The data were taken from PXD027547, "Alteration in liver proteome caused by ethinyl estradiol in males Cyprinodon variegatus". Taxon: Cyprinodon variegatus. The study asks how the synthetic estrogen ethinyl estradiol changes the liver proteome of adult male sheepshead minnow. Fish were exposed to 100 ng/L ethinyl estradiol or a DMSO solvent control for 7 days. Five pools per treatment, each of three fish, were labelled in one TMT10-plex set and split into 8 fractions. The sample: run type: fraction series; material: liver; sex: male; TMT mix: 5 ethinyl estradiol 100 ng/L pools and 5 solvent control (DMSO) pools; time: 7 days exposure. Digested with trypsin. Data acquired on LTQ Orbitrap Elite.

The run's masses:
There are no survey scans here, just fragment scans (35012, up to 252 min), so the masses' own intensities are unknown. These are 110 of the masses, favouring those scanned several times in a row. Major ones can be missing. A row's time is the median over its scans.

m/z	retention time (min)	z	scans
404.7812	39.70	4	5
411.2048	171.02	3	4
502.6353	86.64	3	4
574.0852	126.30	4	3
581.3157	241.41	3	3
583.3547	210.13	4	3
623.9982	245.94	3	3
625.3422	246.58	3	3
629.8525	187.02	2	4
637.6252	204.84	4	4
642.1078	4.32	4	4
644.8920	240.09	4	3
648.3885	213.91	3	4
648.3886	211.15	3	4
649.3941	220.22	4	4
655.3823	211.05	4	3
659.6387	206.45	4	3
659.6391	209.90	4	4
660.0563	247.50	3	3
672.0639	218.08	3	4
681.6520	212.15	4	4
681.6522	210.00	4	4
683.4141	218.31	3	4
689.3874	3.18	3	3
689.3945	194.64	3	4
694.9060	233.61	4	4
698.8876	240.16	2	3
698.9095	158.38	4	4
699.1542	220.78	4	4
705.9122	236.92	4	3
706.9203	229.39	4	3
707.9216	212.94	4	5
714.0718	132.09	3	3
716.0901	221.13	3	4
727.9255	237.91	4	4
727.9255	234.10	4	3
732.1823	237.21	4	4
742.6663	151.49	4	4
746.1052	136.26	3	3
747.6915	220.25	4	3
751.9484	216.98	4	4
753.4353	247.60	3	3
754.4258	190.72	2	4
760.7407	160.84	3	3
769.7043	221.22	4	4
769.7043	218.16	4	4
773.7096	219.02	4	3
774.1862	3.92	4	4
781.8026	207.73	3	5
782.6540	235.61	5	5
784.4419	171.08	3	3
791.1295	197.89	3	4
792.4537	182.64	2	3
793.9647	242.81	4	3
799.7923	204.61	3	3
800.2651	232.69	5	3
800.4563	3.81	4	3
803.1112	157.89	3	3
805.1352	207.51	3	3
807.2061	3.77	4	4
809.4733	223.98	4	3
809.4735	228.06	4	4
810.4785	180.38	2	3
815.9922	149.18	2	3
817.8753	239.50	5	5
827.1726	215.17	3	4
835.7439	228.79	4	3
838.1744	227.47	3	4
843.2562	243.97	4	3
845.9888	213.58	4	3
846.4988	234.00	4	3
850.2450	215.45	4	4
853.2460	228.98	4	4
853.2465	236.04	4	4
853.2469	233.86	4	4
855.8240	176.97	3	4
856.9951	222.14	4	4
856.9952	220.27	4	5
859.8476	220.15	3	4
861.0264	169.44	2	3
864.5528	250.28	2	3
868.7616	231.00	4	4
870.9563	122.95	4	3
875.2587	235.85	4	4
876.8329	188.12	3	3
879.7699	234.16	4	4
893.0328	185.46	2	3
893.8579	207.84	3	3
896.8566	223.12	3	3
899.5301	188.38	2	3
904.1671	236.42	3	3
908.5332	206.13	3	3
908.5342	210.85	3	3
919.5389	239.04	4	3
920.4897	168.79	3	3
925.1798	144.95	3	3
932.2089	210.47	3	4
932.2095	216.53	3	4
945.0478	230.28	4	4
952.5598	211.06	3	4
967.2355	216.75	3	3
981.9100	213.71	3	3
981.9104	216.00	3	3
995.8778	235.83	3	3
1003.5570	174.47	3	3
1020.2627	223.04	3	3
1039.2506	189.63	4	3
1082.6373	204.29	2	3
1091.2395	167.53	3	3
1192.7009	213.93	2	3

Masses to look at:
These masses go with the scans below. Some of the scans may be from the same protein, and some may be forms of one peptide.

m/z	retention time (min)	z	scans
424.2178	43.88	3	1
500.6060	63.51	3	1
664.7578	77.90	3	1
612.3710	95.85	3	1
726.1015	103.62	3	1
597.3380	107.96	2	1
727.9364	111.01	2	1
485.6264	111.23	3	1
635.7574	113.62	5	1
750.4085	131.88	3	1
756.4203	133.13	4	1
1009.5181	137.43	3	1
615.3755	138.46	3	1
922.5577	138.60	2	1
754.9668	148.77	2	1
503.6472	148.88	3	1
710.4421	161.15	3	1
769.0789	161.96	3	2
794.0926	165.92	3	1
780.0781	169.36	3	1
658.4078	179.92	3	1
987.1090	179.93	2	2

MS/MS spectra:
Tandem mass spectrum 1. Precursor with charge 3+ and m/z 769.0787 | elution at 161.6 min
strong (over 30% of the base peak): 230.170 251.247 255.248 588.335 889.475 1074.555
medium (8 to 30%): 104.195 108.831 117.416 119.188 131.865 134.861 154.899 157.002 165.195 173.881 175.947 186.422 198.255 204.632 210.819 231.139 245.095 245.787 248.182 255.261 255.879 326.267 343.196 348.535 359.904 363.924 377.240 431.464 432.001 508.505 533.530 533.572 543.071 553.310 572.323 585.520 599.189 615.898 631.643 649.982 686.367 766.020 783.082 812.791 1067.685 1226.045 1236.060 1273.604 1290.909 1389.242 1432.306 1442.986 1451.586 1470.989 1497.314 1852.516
Putative peptide: (tmt)-FPNPFGLASAPPTTSTAMIR [low]
Ion assignments: y10 (1074.555), b1 (377.240), b3 (588.335), b6 (889.475), tag ion (230.170)

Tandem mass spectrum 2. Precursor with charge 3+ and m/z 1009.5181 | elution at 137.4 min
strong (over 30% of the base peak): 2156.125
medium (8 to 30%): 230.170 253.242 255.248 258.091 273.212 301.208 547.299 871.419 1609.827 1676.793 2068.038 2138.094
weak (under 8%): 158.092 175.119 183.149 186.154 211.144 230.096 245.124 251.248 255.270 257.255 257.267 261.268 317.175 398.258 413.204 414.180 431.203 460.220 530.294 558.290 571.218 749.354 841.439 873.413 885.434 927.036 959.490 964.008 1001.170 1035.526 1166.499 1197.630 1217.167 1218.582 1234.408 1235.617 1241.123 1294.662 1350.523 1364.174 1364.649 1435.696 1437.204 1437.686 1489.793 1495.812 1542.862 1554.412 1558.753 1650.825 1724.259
Putative peptide: (tmt)-APC(cam)PTDPILRPAYQGSNPISDVWSR [high]
Ion assignments: y1 (175.119), y4 (547.299), y6 (749.354), y8 (959.490), y15 (1676.793), y19 (2156.125), b1 (301.208), b2 (398.258), b3 (558.290), b6 (871.419), b13^2 (841.439), b17 (2068.038), y1-NH3 (158.092), y2-NH3 (245.124), y3-NH3 (431.203), y19-H2O (2138.094), a1 (273.212), a3 (530.294), PI-CO internal (183.149), PI internal (211.144), PC(cam)-CO internal (230.096), PC(cam) internal (258.091), PISD internal (413.204), PAYQ internal (460.220), PC(cam)PTD internal (571.218), tag ion (230.170)

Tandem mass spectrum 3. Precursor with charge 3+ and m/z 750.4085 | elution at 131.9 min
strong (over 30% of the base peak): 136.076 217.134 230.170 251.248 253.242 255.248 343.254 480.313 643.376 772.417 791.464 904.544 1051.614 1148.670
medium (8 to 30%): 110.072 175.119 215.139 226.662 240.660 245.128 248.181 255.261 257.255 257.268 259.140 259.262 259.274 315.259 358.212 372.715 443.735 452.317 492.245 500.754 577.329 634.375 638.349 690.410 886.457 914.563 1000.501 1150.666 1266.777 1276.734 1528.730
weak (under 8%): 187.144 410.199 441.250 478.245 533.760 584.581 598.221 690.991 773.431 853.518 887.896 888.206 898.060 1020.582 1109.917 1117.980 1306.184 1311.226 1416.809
Putative peptide: (tmt)-IHYENNTPFLTITSITR [very high]
Ion assignments: y1 (175.119), y5 (577.329), y6 (690.410), y7 (791.464), y8 (904.544), y9 (1051.614), y10 (1148.670), b1 (343.254), b2 (480.313), b2^2 (240.660), b3 (643.376), b4 (772.417), b5 (886.457), b5^2 (443.735), b6 (1000.501), b6^2 (500.754), y2-NH3 (259.140), b6-NH3^2 (492.245), a1 (315.259), a2 (452.317), LT-CO internal (187.144), LT internal (215.139), PF-CO internal (217.134), PF internal (245.128), PFL internal (358.212), imm. H (110.072), imm. Y (136.076), tag ion (230.170)

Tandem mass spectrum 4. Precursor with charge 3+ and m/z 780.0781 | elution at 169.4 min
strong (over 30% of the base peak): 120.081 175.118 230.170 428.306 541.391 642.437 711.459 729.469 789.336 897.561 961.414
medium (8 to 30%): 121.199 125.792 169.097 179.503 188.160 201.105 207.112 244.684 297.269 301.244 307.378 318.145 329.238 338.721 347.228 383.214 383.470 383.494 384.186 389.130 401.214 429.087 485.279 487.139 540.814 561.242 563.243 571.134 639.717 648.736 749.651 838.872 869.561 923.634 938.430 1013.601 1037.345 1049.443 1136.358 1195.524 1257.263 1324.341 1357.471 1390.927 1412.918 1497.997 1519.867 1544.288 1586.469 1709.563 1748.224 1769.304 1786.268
Putative peptide: (tmt)-VVLTSPAVFSFTAPMC(cam)PER [very high]
Ion assignments: y1 (175.118), y3 (401.214), y4 (561.242), y6 (789.336), y8 (961.414), y10 (1195.524), b1 (329.238), b2 (428.306), b3 (541.391), b4 (642.437), b5 (729.469), b7 (897.561), y3-NH3 (384.186), b5-H2O (711.459), a1 (301.244), a7 (869.561), PA internal (169.097), PMC(cam) internal (389.130), imm. F (120.081), tag ion (230.170)

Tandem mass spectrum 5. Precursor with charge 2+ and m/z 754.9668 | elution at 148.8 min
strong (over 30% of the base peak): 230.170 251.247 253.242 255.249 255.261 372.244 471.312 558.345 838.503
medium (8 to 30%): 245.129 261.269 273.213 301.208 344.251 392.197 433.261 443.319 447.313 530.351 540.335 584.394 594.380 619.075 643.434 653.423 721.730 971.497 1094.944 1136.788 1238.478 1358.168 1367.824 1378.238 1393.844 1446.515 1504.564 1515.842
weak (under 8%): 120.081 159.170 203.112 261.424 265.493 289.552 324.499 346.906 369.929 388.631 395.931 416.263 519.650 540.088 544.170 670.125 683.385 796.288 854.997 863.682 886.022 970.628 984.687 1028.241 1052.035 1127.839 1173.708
Putative peptide: (tmt)-AAVSIPFFAK(tmt) [very high]
Ion assignments: y2 (447.313), y3 (594.380), y5 (838.503), b1 (301.208), b2 (372.244), b3 (471.312), b4 (558.345), b4-H2O (540.335), b5-H2O (653.423), a1 (273.213), a2 (344.251), a3 (443.319), a4 (530.351), PFF internal (392.197), imm. F (120.081), tag ion (230.170)

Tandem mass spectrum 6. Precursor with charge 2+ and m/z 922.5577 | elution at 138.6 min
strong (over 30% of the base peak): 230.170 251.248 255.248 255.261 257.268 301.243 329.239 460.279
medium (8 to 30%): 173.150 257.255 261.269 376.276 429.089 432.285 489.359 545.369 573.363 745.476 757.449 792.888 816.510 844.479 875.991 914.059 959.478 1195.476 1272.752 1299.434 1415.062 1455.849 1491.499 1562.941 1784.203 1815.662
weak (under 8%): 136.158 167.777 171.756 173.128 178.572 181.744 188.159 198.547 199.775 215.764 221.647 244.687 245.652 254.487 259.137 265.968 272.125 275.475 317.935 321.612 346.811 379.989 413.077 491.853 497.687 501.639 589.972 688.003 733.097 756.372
Putative peptide: (tmt)-VMLPSSLAAGAQLK(tmt) [very high]
Ion assignments: y1 (376.276), y2 (489.359), y5 (745.476), y6 (816.510), b1 (329.239), b2 (460.279), b3 (573.363), b5 (757.449), b6 (844.479), a1 (301.243), a2 (432.285), a3 (545.369), PSS internal (272.125), tag ion (230.170)

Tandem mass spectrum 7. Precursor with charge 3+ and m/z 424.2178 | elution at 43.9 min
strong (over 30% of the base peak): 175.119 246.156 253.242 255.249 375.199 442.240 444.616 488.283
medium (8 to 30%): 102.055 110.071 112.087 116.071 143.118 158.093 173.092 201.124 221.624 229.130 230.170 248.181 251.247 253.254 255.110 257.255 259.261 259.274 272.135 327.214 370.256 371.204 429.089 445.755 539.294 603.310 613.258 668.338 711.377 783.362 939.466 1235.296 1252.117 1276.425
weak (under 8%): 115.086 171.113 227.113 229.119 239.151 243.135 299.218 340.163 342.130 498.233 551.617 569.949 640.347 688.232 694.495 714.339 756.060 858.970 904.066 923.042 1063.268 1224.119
Putative peptide: AVRDPEDLEAR [very high]
Ion assignments: y1 (175.119), y2 (246.156), y3 (375.199), y4 (488.283), y5 (603.310), b2 (171.113), b3 (327.214), b4 (442.240), b4^2 (221.624), b5 (539.294), b6 (668.338), b7 (783.362), y1-NH3 (158.093), y2-NH3 (229.130), y6-H2O (714.339), a2 (143.118), a3 (299.218), DPE internal (342.130), VRD internal (371.204), RDPE internal (498.233), imm. E (102.055), imm. R-NH3 (112.087)

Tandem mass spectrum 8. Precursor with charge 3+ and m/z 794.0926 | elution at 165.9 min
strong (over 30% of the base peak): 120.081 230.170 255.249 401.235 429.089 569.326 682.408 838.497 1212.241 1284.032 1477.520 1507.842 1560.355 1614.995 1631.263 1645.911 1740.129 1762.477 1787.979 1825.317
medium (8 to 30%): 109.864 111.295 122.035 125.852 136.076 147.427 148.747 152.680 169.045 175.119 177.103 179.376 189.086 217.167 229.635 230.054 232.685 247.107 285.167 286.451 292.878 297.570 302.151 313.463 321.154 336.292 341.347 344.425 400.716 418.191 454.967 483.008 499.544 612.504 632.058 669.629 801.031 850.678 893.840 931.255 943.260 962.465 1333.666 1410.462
Putative peptide: (tmt)-GNPALVGFISGQQATFWTTR [moderate]
Ion assignments: y1 (175.119), b2 (401.235), b4 (569.326), b5 (682.408), b7 (838.497), imm. F (120.081), tag ion (230.170)

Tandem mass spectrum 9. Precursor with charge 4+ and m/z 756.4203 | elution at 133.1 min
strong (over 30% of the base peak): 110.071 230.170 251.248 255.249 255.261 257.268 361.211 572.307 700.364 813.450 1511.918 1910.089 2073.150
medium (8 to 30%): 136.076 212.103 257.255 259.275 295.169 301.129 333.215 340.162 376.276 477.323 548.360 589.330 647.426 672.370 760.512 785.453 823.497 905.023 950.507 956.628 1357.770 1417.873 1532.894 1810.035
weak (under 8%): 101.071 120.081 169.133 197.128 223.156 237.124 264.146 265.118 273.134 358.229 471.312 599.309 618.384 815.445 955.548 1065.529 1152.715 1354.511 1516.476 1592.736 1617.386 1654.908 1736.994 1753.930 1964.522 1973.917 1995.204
Putative peptide: (tmt)-MPNQLHYTYLDTFGRPVLVATK(tmt) [very high]
Ion assignments: y1 (376.276), y2 (477.323), y3 (548.360), y4 (647.426), y5 (760.512), y7 (956.628), y11 (1417.873), y12 (1532.894), y13^2 (823.497), y14^2 (905.023), y15 (1910.089), y15^2 (955.548), y16 (2073.150), b1 (361.211), b3 (572.307), b4 (700.364), b5 (813.450), b6 (950.507), a1 (333.215), a4 (672.370), a5 (785.453), PV-CO internal (169.133), PV internal (197.128), PN internal (212.103), YT-CO internal (237.124), YT internal (265.118), HY-CO internal (273.134), HY internal (301.129), PNQ internal (340.162), imm. Q (101.071), imm. H (110.071), imm. F (120.081), imm. Y (136.076), tag ion (230.170)

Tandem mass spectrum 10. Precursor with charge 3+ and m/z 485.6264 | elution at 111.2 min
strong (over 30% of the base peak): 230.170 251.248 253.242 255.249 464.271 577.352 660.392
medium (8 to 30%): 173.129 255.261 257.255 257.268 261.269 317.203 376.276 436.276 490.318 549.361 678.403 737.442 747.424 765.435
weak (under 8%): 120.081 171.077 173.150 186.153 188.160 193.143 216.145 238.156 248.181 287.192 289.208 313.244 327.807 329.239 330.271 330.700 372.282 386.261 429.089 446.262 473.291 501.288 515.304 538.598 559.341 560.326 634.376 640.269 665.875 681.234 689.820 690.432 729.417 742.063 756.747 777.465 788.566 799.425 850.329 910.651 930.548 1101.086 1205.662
Putative peptide: (tmt)-SFITSISNK(tmt) [very high]
Ion assignments: y1 (376.276), y2 (490.318), y4 (690.432), y5 (777.465), b1 (317.203), b2 (464.271), b3 (577.352), b4 (678.403), b5 (765.435), y2-NH3 (473.291), y3-NH3 (560.326), b2-H2O (446.262), b3-H2O (559.341), b4-H2O (660.392), b5-H2O (747.424), a1 (289.208), a2 (436.276), a3 (549.361), a5 (737.442), imm. F (120.081), tag ion (230.170)

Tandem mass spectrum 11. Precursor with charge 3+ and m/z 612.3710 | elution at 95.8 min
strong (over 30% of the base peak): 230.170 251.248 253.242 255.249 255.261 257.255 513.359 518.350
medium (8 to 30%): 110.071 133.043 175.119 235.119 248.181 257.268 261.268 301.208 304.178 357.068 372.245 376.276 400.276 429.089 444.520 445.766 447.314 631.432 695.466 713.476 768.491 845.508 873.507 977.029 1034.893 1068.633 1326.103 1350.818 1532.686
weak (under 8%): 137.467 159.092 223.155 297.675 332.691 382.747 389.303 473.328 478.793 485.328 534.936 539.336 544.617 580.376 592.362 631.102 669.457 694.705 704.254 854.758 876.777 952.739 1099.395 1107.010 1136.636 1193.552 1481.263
Putative peptide: (tmt)-AVIVTC(cam)PPHLAAK(tmt) [very high]
Ion assignments: y1 (376.276), y2 (447.314), y3 (518.350), y4 (631.432), y5 (768.491), b1 (301.208), b2 (400.276), b3 (513.359), b5 (713.476), b6 (873.507), b5-H2O (695.466), a6 (845.508), imm. H (110.071), imm. C(cam) (133.043), tag ion (230.170)

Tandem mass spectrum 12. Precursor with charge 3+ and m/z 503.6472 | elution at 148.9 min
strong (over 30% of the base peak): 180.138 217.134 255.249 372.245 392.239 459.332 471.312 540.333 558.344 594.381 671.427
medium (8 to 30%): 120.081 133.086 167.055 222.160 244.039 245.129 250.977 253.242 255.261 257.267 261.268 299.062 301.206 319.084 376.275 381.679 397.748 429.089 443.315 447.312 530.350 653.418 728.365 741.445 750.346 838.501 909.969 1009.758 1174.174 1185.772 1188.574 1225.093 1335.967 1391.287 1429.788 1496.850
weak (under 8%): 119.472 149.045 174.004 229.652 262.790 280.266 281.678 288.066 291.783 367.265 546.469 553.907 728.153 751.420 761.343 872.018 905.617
The same neutral mass as scan 5, at another charge and at about the same time. The peaks in common include scan 5's b1, b2, b3, b4, y2, y3 and y5.
Putative peptide: (tmt)-AAVSIPFFAK(tmt) [very high]
Ion assignments: y1 (376.275), y2 (447.312), y3 (594.381), y4 (741.445), y5 (838.501), b1 (301.206), b2 (372.245), b3 (471.312), b4 (558.344), b5 (671.427), b4-H2O (540.333), b5-H2O (653.418), a3 (443.315), a4 (530.350), PF-CO internal (217.134), PF internal (245.129), imm. F (120.081)

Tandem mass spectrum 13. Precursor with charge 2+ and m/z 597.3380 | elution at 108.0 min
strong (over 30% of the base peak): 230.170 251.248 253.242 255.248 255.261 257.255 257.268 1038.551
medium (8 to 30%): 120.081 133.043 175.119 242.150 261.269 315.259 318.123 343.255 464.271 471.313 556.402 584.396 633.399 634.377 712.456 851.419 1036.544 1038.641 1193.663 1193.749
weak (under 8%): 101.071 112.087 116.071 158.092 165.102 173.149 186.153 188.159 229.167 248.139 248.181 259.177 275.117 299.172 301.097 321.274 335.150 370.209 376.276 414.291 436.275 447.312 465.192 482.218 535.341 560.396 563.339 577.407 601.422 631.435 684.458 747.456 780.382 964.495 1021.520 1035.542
Putative peptide: (tmt)-IAGLQFC(cam)R [very high]
Ion assignments: y1 (175.119), y2 (335.150), y3 (482.218), y6 (780.382), y7 (851.419), b1 (343.255), b2 (414.291), b3 (471.313), b4 (584.396), b5 (712.456), y1-NH3 (158.092), y2-NH3 (318.123), y3-NH3 (465.192), a1 (315.259), a4 (556.402), a5 (684.458), prec (1193.663), AGL internal (242.150), GLQ internal (299.172), AGLQ internal (370.209), imm. Q (101.071), imm. R-NH3 (112.087), imm. F (120.081), imm. C(cam) (133.043), tag ion (230.170)
Another precursor seems to contribute: (tmt)-SFVALAK(tmt) (2+, m/z 597.39): y1 (376.276), y2 (447.312), b2 (464.271), y3 (560.396), b3 (563.339), y4 (631.435), b4 (634.377), b5 (747.456)

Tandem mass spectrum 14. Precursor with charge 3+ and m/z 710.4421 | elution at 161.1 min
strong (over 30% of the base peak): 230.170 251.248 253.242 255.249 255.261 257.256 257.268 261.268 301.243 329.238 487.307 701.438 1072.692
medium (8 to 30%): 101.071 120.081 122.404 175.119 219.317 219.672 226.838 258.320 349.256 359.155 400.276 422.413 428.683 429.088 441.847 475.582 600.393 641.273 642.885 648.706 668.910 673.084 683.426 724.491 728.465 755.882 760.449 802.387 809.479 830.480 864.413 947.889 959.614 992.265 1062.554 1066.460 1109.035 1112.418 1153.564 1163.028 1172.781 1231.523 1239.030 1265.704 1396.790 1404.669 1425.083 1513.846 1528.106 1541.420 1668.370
Putative peptide: (tmt)-VASITEQVLTLVNK(tmt)R [very high]
Ion assignments: y1 (175.119), y6 (959.614), b1 (329.238), b2 (400.276), b3 (487.307), b4 (600.393), b5 (701.438), b6 (830.480), y4-NH3 (728.465), b5-H2O (683.426), a1 (301.243), TEQ internal (359.155), imm. Q (101.071), tag ion (230.170)

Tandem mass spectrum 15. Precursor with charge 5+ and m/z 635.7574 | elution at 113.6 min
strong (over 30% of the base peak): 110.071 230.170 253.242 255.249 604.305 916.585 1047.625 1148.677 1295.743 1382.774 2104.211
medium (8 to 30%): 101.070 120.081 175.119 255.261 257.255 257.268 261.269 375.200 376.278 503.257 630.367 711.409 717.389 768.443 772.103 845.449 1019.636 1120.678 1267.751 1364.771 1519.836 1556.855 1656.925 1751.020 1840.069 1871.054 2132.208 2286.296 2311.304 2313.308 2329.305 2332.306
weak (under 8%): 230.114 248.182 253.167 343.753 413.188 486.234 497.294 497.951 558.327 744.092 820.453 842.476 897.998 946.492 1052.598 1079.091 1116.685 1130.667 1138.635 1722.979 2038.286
Putative peptide: (tmt)-VK(tmt)TEMTFSHVLRPFPTQITQAER [very high]
Ion assignments: y1 (175.119), y3 (375.200), y4 (503.257), y5 (604.305), y6 (717.389), y7 (845.449), y8 (946.492), y13 (1556.855), b2^2 (343.753), b4 (916.585), b5 (1047.625), b6 (1148.677), b7 (1295.743), b8 (1382.774), b9 (1519.836), b14 (2132.208), b14^3 (711.409), y4-NH3 (486.234), b6-H2O (1130.667), b8-H2O (1364.771), b12-NH3 (1871.054), a5 (1019.636), a6 (1120.678), a7 (1267.751), a14 (2104.211), TQ internal (230.114), imm. Q (101.070), imm. H (110.071), imm. F (120.081), tag ion (230.170)

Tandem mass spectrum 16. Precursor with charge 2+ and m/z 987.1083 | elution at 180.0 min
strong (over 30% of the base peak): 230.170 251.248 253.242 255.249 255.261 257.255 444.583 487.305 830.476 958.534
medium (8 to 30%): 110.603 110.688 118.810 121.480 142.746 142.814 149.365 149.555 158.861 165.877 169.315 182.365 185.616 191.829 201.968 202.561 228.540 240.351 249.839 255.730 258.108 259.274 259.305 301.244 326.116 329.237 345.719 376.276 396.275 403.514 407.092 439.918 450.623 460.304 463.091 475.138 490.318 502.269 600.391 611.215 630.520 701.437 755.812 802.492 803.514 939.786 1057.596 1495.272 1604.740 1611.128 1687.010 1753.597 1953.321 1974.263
Against scan 14, the neutral mass is about 156.10 Da lighter. Shared peaks include scan 14's b1, b3, b4, b5 and b6. Shifted by that mass: that scan's y6 to 803.514 (y5 here).
Putative peptide: (tmt)-VASITEQVLTLVNK(tmt) [very high]
Ion assignments: y1 (376.276), y2 (490.318), y5 (803.514), b1 (329.237), b3 (487.305), b4 (600.391), b5 (701.437), b6 (830.476), b7 (958.534), b8 (1057.596), a1 (301.244), tag ion (230.170)

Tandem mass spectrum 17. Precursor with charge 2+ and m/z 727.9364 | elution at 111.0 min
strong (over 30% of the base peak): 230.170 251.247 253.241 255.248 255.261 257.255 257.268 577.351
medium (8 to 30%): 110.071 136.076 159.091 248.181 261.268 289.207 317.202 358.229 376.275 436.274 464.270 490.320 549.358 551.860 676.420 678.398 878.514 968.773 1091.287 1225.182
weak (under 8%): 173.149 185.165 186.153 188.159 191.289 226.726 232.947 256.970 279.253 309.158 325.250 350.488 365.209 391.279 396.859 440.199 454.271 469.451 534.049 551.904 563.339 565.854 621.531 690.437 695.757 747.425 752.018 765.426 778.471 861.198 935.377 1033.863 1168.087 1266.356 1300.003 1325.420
The same neutral mass as scan 10, in a different charge state and at about the same time. Shared peaks include scan 10's b1, b2, b3, b4, b5, y1, y2 and y4.
Putative peptide: (tmt)-SFITSISNK(tmt) [very high]
Ion assignments: y1 (376.275), y2 (490.320), y4 (690.437), b1 (317.202), b2 (464.270), b3 (577.351), b4 (678.398), b5 (765.426), b6 (878.514), b5-H2O (747.425), a1 (289.207), a2 (436.274), a3 (549.358), tag ion (230.170)

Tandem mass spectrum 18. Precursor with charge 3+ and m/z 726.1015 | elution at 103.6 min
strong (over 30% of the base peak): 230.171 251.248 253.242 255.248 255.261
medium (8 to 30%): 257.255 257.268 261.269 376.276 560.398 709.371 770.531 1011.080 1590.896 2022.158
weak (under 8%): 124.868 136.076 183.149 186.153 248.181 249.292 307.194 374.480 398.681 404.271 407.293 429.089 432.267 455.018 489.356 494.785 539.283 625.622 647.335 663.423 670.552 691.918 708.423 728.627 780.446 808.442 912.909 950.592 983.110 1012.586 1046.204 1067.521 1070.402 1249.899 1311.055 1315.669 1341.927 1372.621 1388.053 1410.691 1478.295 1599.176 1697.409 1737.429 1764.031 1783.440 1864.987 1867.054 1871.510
Putative peptide: (tmt)-TTYGGVSGNAIRPIALK(tmt) [high]
Ion assignments: y1 (376.276), y2 (489.356), y3 (560.398), y5 (770.531), b2 (432.267), b5 (709.371), b6 (808.442), a2 (404.271), a6 (780.446), imm. Y (136.076), tag ion (230.171)

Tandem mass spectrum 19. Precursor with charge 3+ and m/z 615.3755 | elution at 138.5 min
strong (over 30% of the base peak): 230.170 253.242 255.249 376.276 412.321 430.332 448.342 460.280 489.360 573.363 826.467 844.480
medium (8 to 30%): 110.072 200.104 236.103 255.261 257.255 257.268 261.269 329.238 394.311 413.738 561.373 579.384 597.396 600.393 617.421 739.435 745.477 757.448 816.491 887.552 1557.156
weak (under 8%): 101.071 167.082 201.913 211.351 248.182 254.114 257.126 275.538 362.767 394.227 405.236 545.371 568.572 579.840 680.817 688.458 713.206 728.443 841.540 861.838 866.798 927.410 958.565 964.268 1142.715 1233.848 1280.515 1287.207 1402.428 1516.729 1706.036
The same neutral mass as scan 6, at another charge and at about the same time. Shared peaks include scan 6's b1, b2, b3, b5, b6, y1, y2 and y5.
Putative peptide: (tmt)-VMLPSSLAAGAQLK(tmt) [very high]
Ion assignments: y1 (376.276), y2 (489.360), y3 (617.421), y4 (688.458), y5 (745.477), y7 (887.552), b1 (329.238), b2 (460.280), b3 (573.363), b5 (757.448), b6 (844.480), y3-NH3 (600.393), y5-NH3 (728.443), b5-H2O (739.435), b6-H2O (826.467), a3 (545.371), a6 (816.491), AAG internal (200.104), GAQ internal (257.126), imm. Q (101.071), tag ion (230.170)

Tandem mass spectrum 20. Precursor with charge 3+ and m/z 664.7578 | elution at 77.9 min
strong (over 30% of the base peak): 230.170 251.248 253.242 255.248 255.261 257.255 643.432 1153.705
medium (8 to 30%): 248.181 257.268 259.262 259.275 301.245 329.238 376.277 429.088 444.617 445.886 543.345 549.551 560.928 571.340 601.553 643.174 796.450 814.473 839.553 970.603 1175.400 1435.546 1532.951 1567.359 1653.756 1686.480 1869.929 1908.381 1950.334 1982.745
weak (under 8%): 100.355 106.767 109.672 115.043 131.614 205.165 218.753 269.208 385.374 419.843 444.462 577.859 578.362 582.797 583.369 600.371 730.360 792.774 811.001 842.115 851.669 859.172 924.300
Putative peptide: (tmt)-VNQPQK(tmt)PVPAVK(tmt) [very high]
Ion assignments: y1 (376.277), y4 (643.432), y6 (839.553), b1 (329.238), b3 (571.340), b5 (796.450), b6 (1153.705), y10-NH3 (1532.951), a1 (301.245), a3 (543.345), tag ion (230.170)

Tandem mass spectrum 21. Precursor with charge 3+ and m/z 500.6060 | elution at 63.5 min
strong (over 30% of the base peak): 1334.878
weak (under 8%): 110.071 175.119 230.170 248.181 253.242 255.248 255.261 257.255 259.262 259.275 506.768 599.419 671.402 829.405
Putative peptide: (tmt)-AVRDPEDLEAR [high]
Ion assignments: y1 (175.119), y7 (829.405), b4 (671.402), b7^2 (506.768), tag ion (230.170)

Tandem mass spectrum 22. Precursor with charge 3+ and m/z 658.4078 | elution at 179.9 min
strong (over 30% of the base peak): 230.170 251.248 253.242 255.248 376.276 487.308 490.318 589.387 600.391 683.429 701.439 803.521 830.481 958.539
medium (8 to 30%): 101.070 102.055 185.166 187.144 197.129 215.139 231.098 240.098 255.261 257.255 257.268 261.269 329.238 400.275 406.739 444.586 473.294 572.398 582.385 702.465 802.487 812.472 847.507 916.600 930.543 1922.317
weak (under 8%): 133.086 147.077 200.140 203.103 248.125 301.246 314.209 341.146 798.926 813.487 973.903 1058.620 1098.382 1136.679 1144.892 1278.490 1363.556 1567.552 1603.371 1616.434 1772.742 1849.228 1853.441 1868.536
Same neutral mass as scan 16, at another charge and at about the same time. Shared peaks include scan 16's b3, b4, b5, b6, b7, y1, y2 and y5.
Putative peptide: (tmt)-VASITEQVLTLVNK(tmt) [very high]
Ion assignments: y1 (376.276), y2 (490.318), y3 (589.387), y4 (702.465), y5 (803.521), y6 (916.600), b1 (329.238), b2 (400.275), b3 (487.308), b4 (600.391), b5 (701.439), b6 (830.481), b7 (958.539), y2-NH3 (473.294), b4-H2O (582.385), b5-H2O (683.429), b6-H2O (812.472), a1 (301.246), a4 (572.398), a6 (802.487), a7 (930.543), IT-CO internal (187.144), IT-H2O internal (197.129), TE-CO internal (203.103), IT internal (215.139), TE internal (231.098), VLT internal (314.209), imm. Q (101.070), imm. E (102.055), tag ion (230.170)

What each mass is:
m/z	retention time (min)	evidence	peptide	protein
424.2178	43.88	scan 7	AVRDPEDLEAR	Hydroxyacid-oxoacid transhydrogenase, mitochondrial (A0A3Q2EES6)
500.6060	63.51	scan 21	(tmt)-AVRDPEDLEAR	Hydroxyacid-oxoacid transhydrogenase, mitochondrial (A0A3Q2EES6)
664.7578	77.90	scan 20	(tmt)-VNQPQK(tmt)PVPAVK(tmt)	Dihydropyrimidine dehydrogenase [NADP(+)] (A0A3Q2ED11)
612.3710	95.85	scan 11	(tmt)-AVIVTC(cam)PPHLAAK(tmt)	Amine oxidase (A0A3Q2EA73)
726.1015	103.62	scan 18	(tmt)-TTYGGVSGNAIRPIALK(tmt)	Dihydropyrimidine dehydrogenase [NADP(+)] (A0A3Q2ED11)
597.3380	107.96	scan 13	(tmt)-IAGLQFC(cam)R	Dihydropyrimidine dehydrogenase [NADP(+)] (A0A3Q2ED11)
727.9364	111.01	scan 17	(tmt)-SFITSISNK(tmt)	Dihydropyrimidine dehydrogenase [NADP(+)] (A0A3Q2ED11)
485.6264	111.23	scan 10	(tmt)-SFITSISNK(tmt)	Dihydropyrimidine dehydrogenase [NADP(+)] (A0A3Q2ED11)
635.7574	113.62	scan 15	(tmt)-VK(tmt)TEMTFSHVLRPFPTQITQAER	Dolichyl-diphosphooligosaccharide--protein glycosyltransferase subunit 1 (A0A3Q2GGC5)
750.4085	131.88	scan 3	(tmt)-IHYENNTPFLTITSITR	Dolichyl-diphosphooligosaccharide--protein glycosyltransferase subunit 1 (A0A3Q2GGC5)
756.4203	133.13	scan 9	(tmt)-MPNQLHYTYLDTFGRPVLVATK(tmt)	Dolichyl-diphosphooligosaccharide--protein glycosyltransferase subunit 1 (A0A3Q2GGC5)
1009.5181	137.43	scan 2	(tmt)-APC(cam)PTDPILRPAYQGSNPISDVWSR	Hydroxyacid-oxoacid transhydrogenase, mitochondrial (A0A3Q2EES6)
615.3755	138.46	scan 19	(tmt)-VMLPSSLAAGAQLK(tmt)	Dolichyl-diphosphooligosaccharide--protein glycosyltransferase subunit 1 (A0A3Q2GGC5)
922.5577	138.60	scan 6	(tmt)-VMLPSSLAAGAQLK(tmt)	Dolichyl-diphosphooligosaccharide--protein glycosyltransferase subunit 1 (A0A3Q2GGC5)
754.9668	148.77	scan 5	(tmt)-AAVSIPFFAK(tmt)	Dihydropyrimidine dehydrogenase [NADP(+)] (A0A3Q2ED11)
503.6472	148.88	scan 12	(tmt)-AAVSIPFFAK(tmt)	Dihydropyrimidine dehydrogenase [NADP(+)] (A0A3Q2ED11)
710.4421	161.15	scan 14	(tmt)-VASITEQVLTLVNK(tmt)R	Dolichyl-diphosphooligosaccharide--protein glycosyltransferase subunit 1 (A0A3Q2GGC5)
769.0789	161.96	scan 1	(tmt)-FPNPFGLASAPPTTSTAMIR (uncertain)	Dihydropyrimidine dehydrogenase [NADP(+)] (A0A3Q2ED11), if the peptide is right
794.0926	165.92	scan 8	(tmt)-GNPALVGFISGQQATFWTTR (uncertain)	Amine oxidase (A0A3Q2EA73), if the peptide is right
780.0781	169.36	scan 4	(tmt)-VVLTSPAVFSFTAPMC(cam)PER	Hydroxyacid-oxoacid transhydrogenase, mitochondrial (A0A3Q2EES6)
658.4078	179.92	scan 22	(tmt)-VASITEQVLTLVNK(tmt)	Dolichyl-diphosphooligosaccharide--protein glycosyltransferase subunit 1 (A0A3Q2GGC5)
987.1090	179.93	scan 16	(tmt)-VASITEQVLTLVNK(tmt)	Dolichyl-diphosphooligosaccharide--protein glycosyltransferase subunit 1 (A0A3Q2GGC5)

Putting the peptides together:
- Scans 2, 4, 7 and 21: 3 peptides of Hydroxyacid-oxoacid transhydrogenase, mitochondrial (A0A3Q2EES6). These scans cover residues 212-236, 249-259 and 313-331 of its 419 residues.
- Scans 3, 6, 9, 14, 15, 16, 19 and 22: 6 peptides of Dolichyl-diphosphooligosaccharide--protein glycosyltransferase subunit 1 (A0A3Q2GGC5). These scans cover residues 108-144, 209-225, 385-406 and 468-482 of its 600 residues.
- Scans 5, 10, 12, 13, 17, 18 and 20: 5 peptides of Dihydropyrimidine dehydrogenase [NADP(+)] (A0A3Q2ED11). These scans cover residues 99-107, 403-410, 700-709, 760-776 and 912-923 of its 1022 residues. Scan 1 may belong here too.